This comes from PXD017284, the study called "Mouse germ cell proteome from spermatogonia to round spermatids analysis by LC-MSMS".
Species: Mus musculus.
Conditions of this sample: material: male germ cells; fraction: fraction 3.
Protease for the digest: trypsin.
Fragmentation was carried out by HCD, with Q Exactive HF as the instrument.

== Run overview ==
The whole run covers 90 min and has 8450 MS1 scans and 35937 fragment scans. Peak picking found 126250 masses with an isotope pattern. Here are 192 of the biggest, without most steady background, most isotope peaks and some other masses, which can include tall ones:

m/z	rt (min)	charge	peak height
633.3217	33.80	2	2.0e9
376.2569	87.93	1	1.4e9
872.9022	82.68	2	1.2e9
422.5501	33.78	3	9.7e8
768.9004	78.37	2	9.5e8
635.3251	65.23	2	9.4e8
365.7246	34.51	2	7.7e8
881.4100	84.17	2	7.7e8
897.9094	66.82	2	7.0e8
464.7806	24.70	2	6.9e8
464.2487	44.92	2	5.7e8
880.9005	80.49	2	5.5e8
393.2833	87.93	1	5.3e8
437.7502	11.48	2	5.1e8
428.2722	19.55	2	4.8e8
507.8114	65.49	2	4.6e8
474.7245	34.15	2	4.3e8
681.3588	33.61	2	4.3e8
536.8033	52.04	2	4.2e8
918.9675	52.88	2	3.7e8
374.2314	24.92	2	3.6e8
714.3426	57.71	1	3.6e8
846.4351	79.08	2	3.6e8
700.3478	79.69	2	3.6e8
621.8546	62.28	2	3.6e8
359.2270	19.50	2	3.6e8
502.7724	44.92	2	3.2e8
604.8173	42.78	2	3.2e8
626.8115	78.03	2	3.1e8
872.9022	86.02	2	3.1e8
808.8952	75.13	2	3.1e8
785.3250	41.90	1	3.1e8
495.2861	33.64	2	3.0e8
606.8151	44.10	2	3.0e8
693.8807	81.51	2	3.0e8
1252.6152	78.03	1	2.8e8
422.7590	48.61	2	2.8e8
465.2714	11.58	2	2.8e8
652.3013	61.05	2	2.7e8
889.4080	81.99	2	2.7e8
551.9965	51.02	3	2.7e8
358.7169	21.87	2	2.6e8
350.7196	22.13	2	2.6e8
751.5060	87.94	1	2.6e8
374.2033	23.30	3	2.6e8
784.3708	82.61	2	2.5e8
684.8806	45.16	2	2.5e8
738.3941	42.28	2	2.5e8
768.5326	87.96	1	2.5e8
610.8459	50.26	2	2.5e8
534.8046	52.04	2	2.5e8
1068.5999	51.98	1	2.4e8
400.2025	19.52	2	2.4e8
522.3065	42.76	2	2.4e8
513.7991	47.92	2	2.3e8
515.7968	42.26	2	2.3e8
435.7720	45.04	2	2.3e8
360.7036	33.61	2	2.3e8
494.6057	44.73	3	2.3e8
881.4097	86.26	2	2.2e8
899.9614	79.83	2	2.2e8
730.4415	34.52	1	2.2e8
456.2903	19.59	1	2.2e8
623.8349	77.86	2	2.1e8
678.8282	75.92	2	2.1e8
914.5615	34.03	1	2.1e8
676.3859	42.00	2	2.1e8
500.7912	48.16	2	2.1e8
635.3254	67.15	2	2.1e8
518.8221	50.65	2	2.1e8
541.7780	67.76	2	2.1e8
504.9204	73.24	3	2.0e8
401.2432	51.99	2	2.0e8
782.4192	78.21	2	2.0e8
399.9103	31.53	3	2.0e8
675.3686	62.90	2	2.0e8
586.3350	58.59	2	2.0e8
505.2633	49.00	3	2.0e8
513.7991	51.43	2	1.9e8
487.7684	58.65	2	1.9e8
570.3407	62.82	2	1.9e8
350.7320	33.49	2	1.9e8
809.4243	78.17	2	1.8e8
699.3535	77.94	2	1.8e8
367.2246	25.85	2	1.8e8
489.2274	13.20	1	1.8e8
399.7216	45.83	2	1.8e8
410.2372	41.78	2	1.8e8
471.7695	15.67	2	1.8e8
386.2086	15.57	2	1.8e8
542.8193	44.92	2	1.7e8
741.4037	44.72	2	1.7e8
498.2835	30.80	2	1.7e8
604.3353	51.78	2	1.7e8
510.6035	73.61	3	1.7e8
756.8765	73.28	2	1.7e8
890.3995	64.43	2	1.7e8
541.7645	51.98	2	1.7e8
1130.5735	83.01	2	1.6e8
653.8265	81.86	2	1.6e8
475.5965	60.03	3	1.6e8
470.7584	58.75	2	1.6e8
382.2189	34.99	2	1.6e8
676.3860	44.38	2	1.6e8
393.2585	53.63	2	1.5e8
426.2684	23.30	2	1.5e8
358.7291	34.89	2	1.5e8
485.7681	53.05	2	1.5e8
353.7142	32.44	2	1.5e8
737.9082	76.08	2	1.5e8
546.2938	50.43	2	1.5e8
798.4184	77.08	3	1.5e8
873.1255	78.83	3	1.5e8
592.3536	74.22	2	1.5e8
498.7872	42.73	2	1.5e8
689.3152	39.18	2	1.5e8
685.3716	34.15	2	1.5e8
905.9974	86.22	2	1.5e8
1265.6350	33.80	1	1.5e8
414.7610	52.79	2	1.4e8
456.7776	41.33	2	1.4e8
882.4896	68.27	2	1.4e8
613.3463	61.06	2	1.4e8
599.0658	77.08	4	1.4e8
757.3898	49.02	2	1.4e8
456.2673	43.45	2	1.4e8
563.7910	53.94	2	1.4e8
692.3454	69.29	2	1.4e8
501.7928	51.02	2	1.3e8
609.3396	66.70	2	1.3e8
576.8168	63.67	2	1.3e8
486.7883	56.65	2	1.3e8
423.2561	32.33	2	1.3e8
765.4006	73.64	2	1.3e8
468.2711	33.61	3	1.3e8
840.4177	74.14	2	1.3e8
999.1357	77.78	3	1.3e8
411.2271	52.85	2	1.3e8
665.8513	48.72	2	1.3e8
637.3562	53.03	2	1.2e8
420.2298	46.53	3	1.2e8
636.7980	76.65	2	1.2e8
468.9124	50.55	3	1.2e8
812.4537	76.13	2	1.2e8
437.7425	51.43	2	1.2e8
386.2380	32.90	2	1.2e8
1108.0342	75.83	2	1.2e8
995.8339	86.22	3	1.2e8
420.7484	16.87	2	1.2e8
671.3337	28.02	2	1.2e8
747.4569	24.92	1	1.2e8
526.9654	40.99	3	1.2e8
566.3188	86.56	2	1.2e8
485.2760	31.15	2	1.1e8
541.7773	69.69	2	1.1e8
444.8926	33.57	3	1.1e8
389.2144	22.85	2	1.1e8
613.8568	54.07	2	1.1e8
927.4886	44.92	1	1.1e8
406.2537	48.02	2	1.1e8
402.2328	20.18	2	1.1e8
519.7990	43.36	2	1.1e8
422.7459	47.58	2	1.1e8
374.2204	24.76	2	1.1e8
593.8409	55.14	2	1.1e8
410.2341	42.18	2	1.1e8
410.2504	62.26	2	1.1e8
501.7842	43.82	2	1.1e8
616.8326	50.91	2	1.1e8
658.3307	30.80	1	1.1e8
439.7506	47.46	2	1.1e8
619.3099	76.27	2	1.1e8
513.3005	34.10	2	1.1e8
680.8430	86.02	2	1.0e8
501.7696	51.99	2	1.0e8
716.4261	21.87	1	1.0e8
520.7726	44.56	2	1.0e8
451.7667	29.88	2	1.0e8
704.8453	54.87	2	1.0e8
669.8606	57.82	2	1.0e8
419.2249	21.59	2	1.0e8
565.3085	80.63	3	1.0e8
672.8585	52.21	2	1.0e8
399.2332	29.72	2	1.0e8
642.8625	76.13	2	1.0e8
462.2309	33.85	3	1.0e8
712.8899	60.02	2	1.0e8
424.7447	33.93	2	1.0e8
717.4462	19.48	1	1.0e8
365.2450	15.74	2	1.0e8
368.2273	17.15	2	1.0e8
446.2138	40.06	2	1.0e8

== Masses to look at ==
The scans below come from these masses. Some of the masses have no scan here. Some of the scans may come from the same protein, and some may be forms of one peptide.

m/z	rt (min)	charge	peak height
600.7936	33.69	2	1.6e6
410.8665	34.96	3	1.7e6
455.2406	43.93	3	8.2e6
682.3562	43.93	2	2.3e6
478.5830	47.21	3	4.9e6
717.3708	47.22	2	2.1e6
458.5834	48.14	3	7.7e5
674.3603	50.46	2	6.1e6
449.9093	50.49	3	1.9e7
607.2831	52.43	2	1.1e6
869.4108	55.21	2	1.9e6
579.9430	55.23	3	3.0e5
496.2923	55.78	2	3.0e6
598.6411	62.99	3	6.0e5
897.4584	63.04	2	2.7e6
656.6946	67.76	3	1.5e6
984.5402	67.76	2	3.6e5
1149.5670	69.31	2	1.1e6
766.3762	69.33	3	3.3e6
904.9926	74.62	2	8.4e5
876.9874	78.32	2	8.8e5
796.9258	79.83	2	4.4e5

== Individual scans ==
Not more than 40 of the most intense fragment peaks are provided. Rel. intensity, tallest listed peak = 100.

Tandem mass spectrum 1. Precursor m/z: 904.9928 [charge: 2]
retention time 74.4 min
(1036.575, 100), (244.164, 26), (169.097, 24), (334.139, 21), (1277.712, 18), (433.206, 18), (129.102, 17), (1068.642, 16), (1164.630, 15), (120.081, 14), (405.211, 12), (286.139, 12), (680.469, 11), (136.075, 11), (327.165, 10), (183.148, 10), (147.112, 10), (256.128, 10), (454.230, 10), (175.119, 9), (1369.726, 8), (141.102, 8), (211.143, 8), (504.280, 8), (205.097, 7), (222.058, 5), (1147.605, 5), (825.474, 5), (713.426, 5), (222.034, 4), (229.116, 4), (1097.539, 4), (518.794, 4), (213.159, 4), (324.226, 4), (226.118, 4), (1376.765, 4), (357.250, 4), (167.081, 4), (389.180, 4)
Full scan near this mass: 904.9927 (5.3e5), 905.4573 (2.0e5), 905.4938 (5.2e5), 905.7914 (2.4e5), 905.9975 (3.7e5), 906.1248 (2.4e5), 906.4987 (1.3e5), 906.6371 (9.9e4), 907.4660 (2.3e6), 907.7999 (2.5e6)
Leading candidate: FGEVVLQPPELTVQPR
Confidence in the match: firm
Not ruled out: none
Protein: Coiled-coil domain-containing protein 137 (Ccdc137, Q8R0K4)
Fragment annotation:
- imm. F, 120.081
- y1, 175.119
- b2, 205.097
- internal-VL, 213.159
- internal-QP, 226.118
- internal-EV, 229.116
- internal-GEV, 286.139
- b3, 334.139
- a4, 405.211
- b4, 433.206
- y9^2+, 518.794
- y6, 713.426
- y9, 1036.575
- y10-NH3, 1147.605
- y10, 1164.630
- y11, 1277.712
- y12, 1376.765

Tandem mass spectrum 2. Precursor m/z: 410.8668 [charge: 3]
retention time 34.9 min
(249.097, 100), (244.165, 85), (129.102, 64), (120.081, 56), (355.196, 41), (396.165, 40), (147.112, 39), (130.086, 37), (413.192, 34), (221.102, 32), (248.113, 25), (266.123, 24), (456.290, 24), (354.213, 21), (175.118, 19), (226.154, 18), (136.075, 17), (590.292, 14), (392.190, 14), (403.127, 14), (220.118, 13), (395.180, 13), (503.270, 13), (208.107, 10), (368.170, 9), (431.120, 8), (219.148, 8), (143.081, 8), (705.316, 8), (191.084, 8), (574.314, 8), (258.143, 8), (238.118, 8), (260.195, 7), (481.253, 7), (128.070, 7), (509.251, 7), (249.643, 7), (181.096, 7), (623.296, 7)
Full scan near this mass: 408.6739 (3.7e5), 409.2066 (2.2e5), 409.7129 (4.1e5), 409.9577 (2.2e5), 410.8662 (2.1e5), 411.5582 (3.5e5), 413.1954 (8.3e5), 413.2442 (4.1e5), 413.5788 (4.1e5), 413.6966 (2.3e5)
Leading candidate: QHFLDSMQPK
Confidence in the match: firm
Not ruled out: none
Protein: Exonuclease 3'-5' domain-containing protein 2 (Exd2, Q8VEG4)
Fragment annotation:
- imm. F, 120.081
- y1-H2O, 129.102
- y1-NH3, 130.086
- y1, 147.112
- y2-H2O, 226.154
- y2, 244.165
- b2-H2O, 248.113
- b2-NH3, 249.097
- b2, 266.123
- y3-H2O, 354.213
- y3-NH3, 355.196
- b3-H2O, 395.180
- b3-NH3, 396.165
- b3, 413.192
- y4, 503.270
- b4-NH3, 509.251
- y5, 590.292
- b5-H2O, 623.296
- y6, 705.316

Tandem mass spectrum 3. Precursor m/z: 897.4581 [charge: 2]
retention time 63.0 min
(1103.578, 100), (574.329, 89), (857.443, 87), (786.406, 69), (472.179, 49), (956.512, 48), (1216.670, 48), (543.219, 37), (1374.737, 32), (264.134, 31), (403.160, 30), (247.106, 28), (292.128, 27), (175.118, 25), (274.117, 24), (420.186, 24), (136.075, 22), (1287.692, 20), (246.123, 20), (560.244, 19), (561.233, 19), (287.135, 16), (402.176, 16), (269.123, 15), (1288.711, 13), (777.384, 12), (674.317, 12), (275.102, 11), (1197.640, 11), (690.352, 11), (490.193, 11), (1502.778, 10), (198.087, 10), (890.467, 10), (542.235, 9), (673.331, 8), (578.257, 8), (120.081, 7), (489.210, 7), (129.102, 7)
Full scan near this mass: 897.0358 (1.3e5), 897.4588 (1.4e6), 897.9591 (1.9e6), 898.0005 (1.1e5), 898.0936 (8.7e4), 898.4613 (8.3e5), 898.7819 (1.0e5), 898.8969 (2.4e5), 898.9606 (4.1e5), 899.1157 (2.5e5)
Leading candidate: QYQSAIFVAPDGQTLR
Confidence in the match: firm
Not ruled out: none
Protein: Zinc finger Y-chromosomal protein 1 (Zfy1, P10925) (or a close relative)
Fragment annotation:
- imm. F, 120.081
- imm. Y, 136.075
- y1, 175.118
- a2, 264.134
- internal-QSA-H2O, 269.123
- b2-H2O, 274.117
- b2-NH3, 275.102
- internal-QSA, 287.135
- b2, 292.128
- b3-H2O, 402.176
- b3-NH3, 403.160
- b3, 420.186
- b4-H2O, 489.210
- b4-NH3, 490.193
- b5-H2O, 560.244
- b5-NH3, 561.233
- y5, 574.329
- b5, 578.257
- b6-H2O, 673.331
- b6-NH3, 674.317
- y7, 786.406
- y8, 857.443
- y9, 956.512
- y10, 1103.578
- y11, 1216.670
- y12, 1287.692
- y13, 1374.737
- y14, 1502.778

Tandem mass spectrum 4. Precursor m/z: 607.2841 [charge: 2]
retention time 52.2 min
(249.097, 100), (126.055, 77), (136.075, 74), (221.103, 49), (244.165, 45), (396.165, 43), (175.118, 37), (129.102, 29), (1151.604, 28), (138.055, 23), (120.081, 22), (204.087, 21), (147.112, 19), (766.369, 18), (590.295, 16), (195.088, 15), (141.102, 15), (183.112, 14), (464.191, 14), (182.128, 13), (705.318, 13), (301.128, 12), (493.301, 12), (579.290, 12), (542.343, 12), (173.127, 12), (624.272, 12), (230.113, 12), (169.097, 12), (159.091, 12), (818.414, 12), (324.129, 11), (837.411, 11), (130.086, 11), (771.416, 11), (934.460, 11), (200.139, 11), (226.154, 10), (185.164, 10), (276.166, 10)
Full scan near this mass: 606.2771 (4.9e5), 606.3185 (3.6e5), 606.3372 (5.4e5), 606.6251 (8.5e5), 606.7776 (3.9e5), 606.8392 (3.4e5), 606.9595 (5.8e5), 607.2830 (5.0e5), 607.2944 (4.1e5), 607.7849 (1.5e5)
Against scan 2, this peptide measures about 17.02 Da lighter. Recurring here: that scan's y1, y2, y5 and y6. Moved by the same mass: that scan's b2 to 249.097, b3 to 396.165.
Leading candidate: [Gln->pyro-Glu]-QHFLDSMQPK
Confidence in the match: firm
Not ruled out: none
Protein: Exonuclease 3'-5' domain-containing protein 2 (Exd2, Q8VEG4)
Fragment annotation:
- imm. F, 120.081
- y1-H2O, 129.102
- y1-NH3, 130.086
- y1, 147.112
- a2, 221.103
- y2-H2O, 226.154
- y2, 244.165
- b2, 249.097
- b3, 396.165
- y5, 590.295
- b5, 624.272
- y6, 705.318

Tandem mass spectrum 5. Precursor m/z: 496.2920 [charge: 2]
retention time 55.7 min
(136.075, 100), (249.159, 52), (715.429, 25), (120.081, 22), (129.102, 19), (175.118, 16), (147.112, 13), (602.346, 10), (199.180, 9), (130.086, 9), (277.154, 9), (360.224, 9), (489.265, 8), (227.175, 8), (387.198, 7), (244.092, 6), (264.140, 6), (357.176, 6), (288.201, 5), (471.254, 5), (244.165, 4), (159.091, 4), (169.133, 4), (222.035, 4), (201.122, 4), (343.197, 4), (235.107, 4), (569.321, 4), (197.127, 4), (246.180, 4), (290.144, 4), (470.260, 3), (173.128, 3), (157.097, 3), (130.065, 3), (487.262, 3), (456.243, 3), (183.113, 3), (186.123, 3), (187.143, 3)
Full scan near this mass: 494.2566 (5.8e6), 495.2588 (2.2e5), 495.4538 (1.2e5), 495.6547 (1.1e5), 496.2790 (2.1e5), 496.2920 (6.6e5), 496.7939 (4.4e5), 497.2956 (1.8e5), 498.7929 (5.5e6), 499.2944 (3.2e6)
Leading candidate: YILLENVK
Confidence in the match: firm
Not ruled out: none
Protein: tRNA (cytosine(38)-C(5))-methyltransferase (Trdmt1, O55055)
Fragment annotation:
- y1-H2O, 129.102
- y1-NH3, 130.086
- imm. Y, 136.075
- y1, 147.112
- internal-IL-CO, 199.180
- internal-IL, 227.175
- internal-EN, 244.092
- y2, 246.180
- a2, 249.159
- b2, 277.154
- y3-NH3, 343.197
- internal-LEN, 357.176
- y3, 360.224
- internal-LENV, 456.243
- internal-LLEN, 470.260
- y4-H2O, 471.254
- y4, 489.265
- y5, 602.346
- y6, 715.429

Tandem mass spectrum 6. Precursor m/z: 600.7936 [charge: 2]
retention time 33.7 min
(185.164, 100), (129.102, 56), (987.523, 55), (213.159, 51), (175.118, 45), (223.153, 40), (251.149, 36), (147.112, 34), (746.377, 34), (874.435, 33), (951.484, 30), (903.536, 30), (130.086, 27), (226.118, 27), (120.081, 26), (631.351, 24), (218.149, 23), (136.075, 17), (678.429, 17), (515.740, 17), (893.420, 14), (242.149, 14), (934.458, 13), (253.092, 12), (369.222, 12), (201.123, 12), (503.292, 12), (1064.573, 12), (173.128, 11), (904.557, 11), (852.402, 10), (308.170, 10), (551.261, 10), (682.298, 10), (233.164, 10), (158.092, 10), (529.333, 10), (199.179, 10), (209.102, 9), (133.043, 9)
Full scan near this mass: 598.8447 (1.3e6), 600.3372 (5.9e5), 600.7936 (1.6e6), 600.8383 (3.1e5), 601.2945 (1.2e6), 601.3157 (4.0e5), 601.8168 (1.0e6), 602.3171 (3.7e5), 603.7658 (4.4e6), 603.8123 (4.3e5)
Leading candidate: no confident match

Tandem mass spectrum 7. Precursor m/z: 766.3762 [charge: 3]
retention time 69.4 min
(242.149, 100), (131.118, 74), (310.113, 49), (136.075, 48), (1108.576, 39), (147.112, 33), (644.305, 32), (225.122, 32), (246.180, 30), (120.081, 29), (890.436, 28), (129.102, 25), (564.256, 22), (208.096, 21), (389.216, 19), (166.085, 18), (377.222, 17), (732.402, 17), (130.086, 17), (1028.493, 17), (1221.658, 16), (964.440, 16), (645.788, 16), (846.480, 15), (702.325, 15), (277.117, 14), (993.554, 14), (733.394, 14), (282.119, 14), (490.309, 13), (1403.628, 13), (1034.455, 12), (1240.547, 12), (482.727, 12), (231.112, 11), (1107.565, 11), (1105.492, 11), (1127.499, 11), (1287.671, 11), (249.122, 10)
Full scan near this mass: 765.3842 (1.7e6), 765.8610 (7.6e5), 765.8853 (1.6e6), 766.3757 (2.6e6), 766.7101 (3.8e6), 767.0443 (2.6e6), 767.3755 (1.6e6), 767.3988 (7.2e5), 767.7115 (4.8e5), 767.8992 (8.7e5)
Leading candidate: LQFEPAGRPESPGDYYLMVK
Confidence in the match: good
Not ruled out: none
Protein: Exonuclease 3'-5' domain-containing protein 2 (Exd2, Q8VEG4)
Fragment annotation:
- imm. F, 120.081
- y1-H2O, 129.102
- y1-NH3, 130.086
- imm. Y, 136.075
- y1, 147.112
- b2-NH3, 225.122
- b2, 242.149
- y2, 246.180
- internal-FE-CO, 249.122
- internal-FE, 277.117
- y3, 377.222
- b3, 389.216
- y4, 490.309
- y16^2+, 890.436
- y18^2+, 1028.493

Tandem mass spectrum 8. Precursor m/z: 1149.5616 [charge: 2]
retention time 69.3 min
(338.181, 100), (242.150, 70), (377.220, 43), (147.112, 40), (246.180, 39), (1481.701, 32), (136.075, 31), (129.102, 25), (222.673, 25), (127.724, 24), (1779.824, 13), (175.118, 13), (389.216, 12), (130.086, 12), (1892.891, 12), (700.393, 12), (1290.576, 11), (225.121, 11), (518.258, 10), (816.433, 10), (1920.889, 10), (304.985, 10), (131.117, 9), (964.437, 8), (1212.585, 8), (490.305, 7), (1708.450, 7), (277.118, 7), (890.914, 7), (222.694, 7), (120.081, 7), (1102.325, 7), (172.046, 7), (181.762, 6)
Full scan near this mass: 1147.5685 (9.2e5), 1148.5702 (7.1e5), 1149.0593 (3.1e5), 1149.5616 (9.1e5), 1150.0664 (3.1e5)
Leading candidate: LQFEPAGRPESPGDYYLMVK isolated at M+1
Confidence in the match: good
Not ruled out: none
Protein: Exonuclease 3'-5' domain-containing protein 2 (Exd2, Q8VEG4)
Fragment annotation:
- imm. F, 120.081
- y1-H2O, 129.102
- y1-NH3, 130.086
- imm. Y, 136.075
- y1, 147.112
- b2-NH3, 225.121
- b2, 242.150
- y2, 246.180
- internal-FE, 277.118
- y3, 377.220
- b3, 389.216
- y4, 490.305
- b4, 518.258
- y6, 816.433
- b11, 1212.585
- b14, 1481.701
- b17, 1920.889

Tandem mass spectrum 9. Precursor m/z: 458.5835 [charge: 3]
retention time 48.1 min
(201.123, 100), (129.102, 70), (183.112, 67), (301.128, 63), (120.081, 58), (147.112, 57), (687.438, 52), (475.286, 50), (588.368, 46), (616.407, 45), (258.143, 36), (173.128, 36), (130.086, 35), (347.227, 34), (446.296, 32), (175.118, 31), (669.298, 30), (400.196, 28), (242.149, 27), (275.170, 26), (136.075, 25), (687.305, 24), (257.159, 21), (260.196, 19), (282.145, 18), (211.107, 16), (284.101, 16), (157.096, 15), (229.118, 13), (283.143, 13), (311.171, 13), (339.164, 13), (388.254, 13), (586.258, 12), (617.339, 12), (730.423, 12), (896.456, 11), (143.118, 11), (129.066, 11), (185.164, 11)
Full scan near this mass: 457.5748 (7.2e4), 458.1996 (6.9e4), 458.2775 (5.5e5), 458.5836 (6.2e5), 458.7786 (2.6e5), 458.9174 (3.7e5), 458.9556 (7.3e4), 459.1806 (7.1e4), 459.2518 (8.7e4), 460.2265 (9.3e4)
Leading candidate: YHVGETVLSLQK
Confidence in the match: firm
Not ruled out: none
Protein: Splicing factor 3B subunit 3 (Sf3b3, Q921M3)
Fragment annotation:
- y1-H2O, 129.102
- y1-NH3, 130.086
- imm. Y, 136.075
- y1, 147.112
- internal-VG, 157.096
- internal-TV-CO, 173.128
- internal-TV-H2O, 183.112
- internal-TV, 201.123
- internal-LQ, 242.149
- y2-H2O, 257.159
- y2-NH3, 258.143
- y2, 275.170
- b2, 301.128
- y3, 388.254
- b3, 400.196
- y4, 475.286
- b5, 586.258
- y5, 588.368
- b6-H2O, 669.298
- b6, 687.305
- y6, 687.438

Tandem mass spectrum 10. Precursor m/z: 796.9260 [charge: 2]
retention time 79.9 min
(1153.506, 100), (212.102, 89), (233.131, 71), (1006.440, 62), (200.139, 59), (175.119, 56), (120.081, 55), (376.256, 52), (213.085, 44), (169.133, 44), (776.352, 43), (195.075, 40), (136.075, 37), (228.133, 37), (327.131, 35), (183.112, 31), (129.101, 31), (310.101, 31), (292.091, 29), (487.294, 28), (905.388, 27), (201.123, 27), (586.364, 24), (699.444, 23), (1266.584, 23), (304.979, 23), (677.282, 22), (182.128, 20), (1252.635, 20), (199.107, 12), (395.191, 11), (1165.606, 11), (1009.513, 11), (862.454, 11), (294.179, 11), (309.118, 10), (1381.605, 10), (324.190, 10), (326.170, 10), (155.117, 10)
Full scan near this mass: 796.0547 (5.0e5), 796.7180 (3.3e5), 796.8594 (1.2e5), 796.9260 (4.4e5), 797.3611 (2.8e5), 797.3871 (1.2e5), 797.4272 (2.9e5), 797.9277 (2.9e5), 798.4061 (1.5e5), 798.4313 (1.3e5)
Leading candidate: QVLSGVFTDVEASLK
Confidence in the match: fair
Not ruled out: none
Protein: Tyrosine-protein phosphatase non-receptor type 23 (Ptpn23, Q6PB44), if the peptide is right
Fragment annotation:
- imm. F, 120.081
- y1-H2O, 129.101
- a2, 200.139
- b2, 228.133
- b3-NH3, 324.190
- y8, 862.454
- y9, 1009.513
- y11, 1165.606
- y12, 1252.635

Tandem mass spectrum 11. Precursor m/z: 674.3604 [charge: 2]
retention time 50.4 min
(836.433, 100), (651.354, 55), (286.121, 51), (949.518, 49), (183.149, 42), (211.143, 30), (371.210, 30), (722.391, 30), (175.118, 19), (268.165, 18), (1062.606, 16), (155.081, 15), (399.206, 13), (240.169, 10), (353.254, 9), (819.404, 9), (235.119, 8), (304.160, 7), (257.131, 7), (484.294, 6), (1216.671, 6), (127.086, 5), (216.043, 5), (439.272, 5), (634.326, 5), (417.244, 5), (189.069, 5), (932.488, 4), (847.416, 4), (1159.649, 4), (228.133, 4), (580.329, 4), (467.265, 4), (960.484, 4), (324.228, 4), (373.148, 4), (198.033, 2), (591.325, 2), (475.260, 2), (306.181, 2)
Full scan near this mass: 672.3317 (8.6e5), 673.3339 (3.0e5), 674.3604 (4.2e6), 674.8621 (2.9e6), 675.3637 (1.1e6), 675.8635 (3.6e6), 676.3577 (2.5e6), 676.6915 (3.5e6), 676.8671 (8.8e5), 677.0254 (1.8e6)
Leading candidate: MGPLINAPHLER
Confidence in the match: firm
Not ruled out: none
Protein: 4-trimethylaminobutyraldehyde dehydrogenase (Aldh9a1, Q9JLJ2)
Fragment annotation:
- internal-GP-CO, 127.086
- internal-GP, 155.081
- y1, 175.118
- internal-PL-CO, 183.149
- b2, 189.069
- internal-PL, 211.143
- internal-IN, 228.133
- internal-PH, 235.119
- internal-GPL, 268.165
- b3, 286.121
- y2, 304.160
- internal-PLI, 324.228
- a4, 371.210
- b4, 399.206
- y3, 417.244
- y8^2+, 475.260
- y10^2+, 580.329
- y5-NH3, 634.326
- y5, 651.354
- y6, 722.391
- y7-NH3, 819.404
- y7, 836.433
- y8-NH3, 932.488
- y8, 949.518
- y9, 1062.606
- y10, 1159.649
- y11, 1216.671

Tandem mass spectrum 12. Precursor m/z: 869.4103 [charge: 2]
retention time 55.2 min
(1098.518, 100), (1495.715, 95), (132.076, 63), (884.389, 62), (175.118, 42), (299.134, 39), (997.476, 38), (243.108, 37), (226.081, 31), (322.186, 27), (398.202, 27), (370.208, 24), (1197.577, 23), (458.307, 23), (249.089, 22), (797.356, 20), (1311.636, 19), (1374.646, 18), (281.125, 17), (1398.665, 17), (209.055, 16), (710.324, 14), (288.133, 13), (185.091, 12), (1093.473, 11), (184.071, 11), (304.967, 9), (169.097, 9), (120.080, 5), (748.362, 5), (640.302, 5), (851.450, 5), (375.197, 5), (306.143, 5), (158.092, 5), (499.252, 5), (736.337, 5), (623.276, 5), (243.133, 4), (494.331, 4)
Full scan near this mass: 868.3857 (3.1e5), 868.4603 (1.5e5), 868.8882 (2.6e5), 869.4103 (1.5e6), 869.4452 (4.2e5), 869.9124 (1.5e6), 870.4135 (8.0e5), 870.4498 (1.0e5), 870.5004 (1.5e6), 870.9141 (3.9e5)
Leading candidate: NQPSNVTLSSGFMAER
Confidence in the match: firm
Not ruled out: none
Protein: Processing of 1, ribonuclease P/MRP family, (S. cerevisiae) (Pop1, Q8K205)
Fragment annotation:
- imm. F, 120.080
- y1-NH3, 158.092
- y1, 175.118
- internal-PS, 185.091
- b2-NH3, 226.081
- b2, 243.108
- internal-PSN-H2O, 281.125
- internal-PSN, 299.134
- y3, 375.197
- internal-PSNV, 398.202
- internal-PSNVT, 499.252
- b6-NH3, 623.276
- b6, 640.302
- y6, 710.324
- y14^2+, 748.362
- y7, 797.356
- y8, 884.389
- y9, 997.476
- y10, 1098.518
- y11, 1197.577
- y12, 1311.636
- y13, 1398.665
- y14, 1495.715

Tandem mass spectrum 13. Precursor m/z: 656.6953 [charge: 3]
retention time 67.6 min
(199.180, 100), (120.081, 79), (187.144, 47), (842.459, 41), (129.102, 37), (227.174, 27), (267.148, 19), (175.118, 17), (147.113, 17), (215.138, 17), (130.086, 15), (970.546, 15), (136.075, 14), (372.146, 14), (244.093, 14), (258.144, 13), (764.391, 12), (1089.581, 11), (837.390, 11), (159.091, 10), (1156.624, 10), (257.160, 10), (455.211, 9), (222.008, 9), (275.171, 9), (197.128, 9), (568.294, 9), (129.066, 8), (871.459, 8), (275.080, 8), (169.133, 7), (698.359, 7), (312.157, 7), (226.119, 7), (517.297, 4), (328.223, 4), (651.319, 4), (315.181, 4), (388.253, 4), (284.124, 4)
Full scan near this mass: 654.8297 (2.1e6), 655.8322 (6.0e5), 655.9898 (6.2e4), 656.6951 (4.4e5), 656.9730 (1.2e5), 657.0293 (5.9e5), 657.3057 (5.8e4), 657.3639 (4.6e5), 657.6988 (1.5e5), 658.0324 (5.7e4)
Leading candidate: LITIN[Deamidated]QQWKPVEELQK
Confidence in the match: good
Not ruled out: none
Protein: Normal mucosa of esophagus-specific gene 1 protein (Nmes1, Q810Q5)
Fragment annotation:
- y1-H2O, 129.102
- y1-NH3, 130.086
- y1, 147.113
- imm. W, 159.091
- internal-PV-CO, 169.133
- internal-IT-CO, 187.144
- internal-PV, 197.128
- a2, 199.180
- internal-IT, 215.138
- b2, 227.174
- internal-N[Deamidated]Q, 244.093
- y2-H2O, 257.160
- y2-NH3, 258.144
- y2, 275.171
- internal-WK, 315.181
- b3, 328.223
- y3, 388.253
- internal-PVEE, 455.211
- y4, 517.297
- internal-PVEEL, 568.294
- y11-NH3^2+, 698.359
- y12^2+, 764.391
- y7, 842.459
- y14^2+, 871.459
- y8, 970.546
- y9, 1156.624

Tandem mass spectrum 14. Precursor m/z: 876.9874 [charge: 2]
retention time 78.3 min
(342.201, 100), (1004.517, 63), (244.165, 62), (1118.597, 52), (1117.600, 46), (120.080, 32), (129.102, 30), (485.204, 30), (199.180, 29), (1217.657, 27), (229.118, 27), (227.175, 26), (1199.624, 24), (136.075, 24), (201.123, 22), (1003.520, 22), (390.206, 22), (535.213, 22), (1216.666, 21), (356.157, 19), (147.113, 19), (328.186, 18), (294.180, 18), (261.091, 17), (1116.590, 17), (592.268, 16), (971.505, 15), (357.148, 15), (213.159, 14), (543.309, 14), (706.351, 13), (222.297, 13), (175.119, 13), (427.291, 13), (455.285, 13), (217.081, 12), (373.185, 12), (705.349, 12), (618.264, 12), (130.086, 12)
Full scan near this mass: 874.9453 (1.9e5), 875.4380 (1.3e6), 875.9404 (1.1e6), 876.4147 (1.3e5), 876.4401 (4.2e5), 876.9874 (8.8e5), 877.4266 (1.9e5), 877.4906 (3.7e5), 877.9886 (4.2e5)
Leading candidate: LLDLVEVNNSILADPK
Confidence in the match: firm
Not ruled out: none
Protein: Methionyl-tRNA formyltransferase, mitochondrial (Mtfmt, Q9D799)
Fragment annotation:
- y1-H2O, 129.102
- y1-NH3, 130.086
- y1, 147.113
- a2, 199.180
- b2, 227.175
- y2, 244.165
- internal-DLV, 328.186
- b3, 342.201
- a4, 427.291
- b4, 455.285
- y5, 543.309
- y9, 971.505
- y11, 1199.624

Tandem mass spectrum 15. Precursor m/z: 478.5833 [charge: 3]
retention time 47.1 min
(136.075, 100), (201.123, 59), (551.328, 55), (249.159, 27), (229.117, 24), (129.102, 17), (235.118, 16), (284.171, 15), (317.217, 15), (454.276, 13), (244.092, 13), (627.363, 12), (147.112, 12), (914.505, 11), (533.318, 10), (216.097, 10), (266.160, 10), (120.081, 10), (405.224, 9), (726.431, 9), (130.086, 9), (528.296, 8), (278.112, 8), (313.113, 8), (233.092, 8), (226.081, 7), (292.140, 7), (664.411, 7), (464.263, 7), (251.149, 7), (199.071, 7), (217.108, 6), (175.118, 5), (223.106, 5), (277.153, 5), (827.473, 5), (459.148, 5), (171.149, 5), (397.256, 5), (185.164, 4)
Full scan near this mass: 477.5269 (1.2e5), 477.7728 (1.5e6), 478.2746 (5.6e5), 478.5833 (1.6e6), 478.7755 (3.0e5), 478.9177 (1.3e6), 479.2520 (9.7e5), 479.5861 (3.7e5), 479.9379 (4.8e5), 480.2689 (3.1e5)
Leading candidate: IYNESYIPHGLK
Confidence in the match: firm
Not ruled out: none
Protein: Exonuclease 3'-5' domain-containing protein 2 (Exd2, Q8VEG4)
Fragment annotation:
- y1-H2O, 129.102
- y1-NH3, 130.086
- imm. Y, 136.075
- y1, 147.112
- internal-NE-CO, 216.097
- internal-NE-H2O, 226.081
- internal-PH, 235.118
- internal-NE, 244.092
- a2, 249.159
- b2, 277.153
- internal-YN, 278.112
- internal-PHG, 292.140
- y3, 317.217
- internal-IPHG, 405.224
- y4, 454.276
- y5, 551.328
- y6, 664.411
- y7, 827.473
- y8, 914.505
Another precursor seems to contribute: DLVVMLHK [z=2] - b2 229.117, y2 284.171, y3 397.256, y4 528.296, y5 627.363, y6 726.431

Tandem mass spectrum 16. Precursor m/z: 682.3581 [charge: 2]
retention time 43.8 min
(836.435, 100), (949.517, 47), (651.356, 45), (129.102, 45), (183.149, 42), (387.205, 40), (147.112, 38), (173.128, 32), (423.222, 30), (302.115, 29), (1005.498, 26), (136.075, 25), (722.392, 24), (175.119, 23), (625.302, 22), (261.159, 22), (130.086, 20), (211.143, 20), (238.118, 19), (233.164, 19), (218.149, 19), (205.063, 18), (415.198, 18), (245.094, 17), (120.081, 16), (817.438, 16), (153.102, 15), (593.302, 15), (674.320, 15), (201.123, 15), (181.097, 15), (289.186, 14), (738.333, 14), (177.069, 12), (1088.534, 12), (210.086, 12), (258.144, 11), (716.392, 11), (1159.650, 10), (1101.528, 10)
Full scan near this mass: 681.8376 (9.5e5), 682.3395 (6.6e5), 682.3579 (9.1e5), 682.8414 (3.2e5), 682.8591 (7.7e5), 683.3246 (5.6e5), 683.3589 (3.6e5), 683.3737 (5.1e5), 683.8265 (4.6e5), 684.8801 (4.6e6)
Against scan 11, this peptide measures about 16.00 Da heavier. The peaks in common include that scan's y1, y5, y6, y7, y8 and y10. Moved by the same mass: that scan's b2 to 205.063, b3 to 302.115, b4 to 415.198.
Leading candidate: M[Oxidation]GPLINAPHLER
Confidence in the match: firm
Not ruled out: none
Protein: 4-trimethylaminobutyraldehyde dehydrogenase (Aldh9a1, Q9JLJ2)
Fragment annotation:
- y1, 175.119
- a2, 177.069
- b2, 205.063
- b3-CH4SO, 238.118
- b3, 302.115
- a4, 387.205
- b4, 415.198
- b6-NH3, 625.302
- y5, 651.356
- y6, 722.392
- y7, 836.435
- y8, 949.517
- y10, 1159.650
Another precursor seems to contribute: LPM[Oxidation]GMTAENLAAK [z=2] - y1 147.112, b2 211.143, y2 218.149, y3 289.186, y7 716.392, y8 817.438, y10 1005.498

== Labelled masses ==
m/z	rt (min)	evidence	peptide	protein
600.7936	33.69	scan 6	unassigned	-
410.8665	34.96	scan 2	QHFLDSMQPK	Exd2
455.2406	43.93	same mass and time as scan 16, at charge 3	M[Oxidation]GPLINAPHLER	Aldh9a1
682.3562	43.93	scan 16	M[Oxidation]GPLINAPHLER	Aldh9a1
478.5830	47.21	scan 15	IYNESYIPHGLK	Exd2
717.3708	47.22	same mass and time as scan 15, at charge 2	IYNESYIPHGLK	Exd2
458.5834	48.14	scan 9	YHVGETVLSLQK	Sf3b3
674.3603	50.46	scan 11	MGPLINAPHLER	Aldh9a1
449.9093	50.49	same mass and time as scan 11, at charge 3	MGPLINAPHLER	Aldh9a1
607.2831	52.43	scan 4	[Gln->pyro-Glu]-QHFLDSMQPK	Exd2
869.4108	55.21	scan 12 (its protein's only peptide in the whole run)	NQPSNVTLSSGFMAER	Pop1 (rests on one peptide)
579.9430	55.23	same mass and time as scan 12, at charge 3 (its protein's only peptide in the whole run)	NQPSNVTLSSGFMAER	Pop1 (rests on one peptide)
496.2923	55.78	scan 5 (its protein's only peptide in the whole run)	YILLENVK	Trdmt1 (rests on one peptide)
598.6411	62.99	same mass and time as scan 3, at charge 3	QYQSAIFVAPDGQTLR	Zfy1 (or a close relative)
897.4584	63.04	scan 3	QYQSAIFVAPDGQTLR	Zfy1 (or a close relative)
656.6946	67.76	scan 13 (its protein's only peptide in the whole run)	LITIN[Deamidated]QQWKPVEELQK	Nmes1 (rests on one peptide)
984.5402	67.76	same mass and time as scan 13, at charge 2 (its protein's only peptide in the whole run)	LITIN[Deamidated]QQWKPVEELQK	Nmes1 (rests on one peptide)
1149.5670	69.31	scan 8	LQFEPAGRPESPGDYYLMVK isolated at M+1	Exd2
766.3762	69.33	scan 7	LQFEPAGRPESPGDYYLMVK	Exd2
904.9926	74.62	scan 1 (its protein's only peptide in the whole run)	FGEVVLQPPELTVQPR	Ccdc137 (rests on one peptide)
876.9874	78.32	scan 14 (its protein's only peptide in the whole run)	LLDLVEVNNSILADPK	Mtfmt (rests on one peptide)
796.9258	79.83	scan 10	QVLSGVFTDVEASLK (uncertain)	Ptpn23, if the peptide is right

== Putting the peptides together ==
- Scans 2, 4, 7, 8 and 15: 3 peptides of Exonuclease 3'-5' domain-containing protein 2 (Exd2, Q8VEG4). These scans cover residues 426-445, 580-591 and 613-622 of its 650 residues.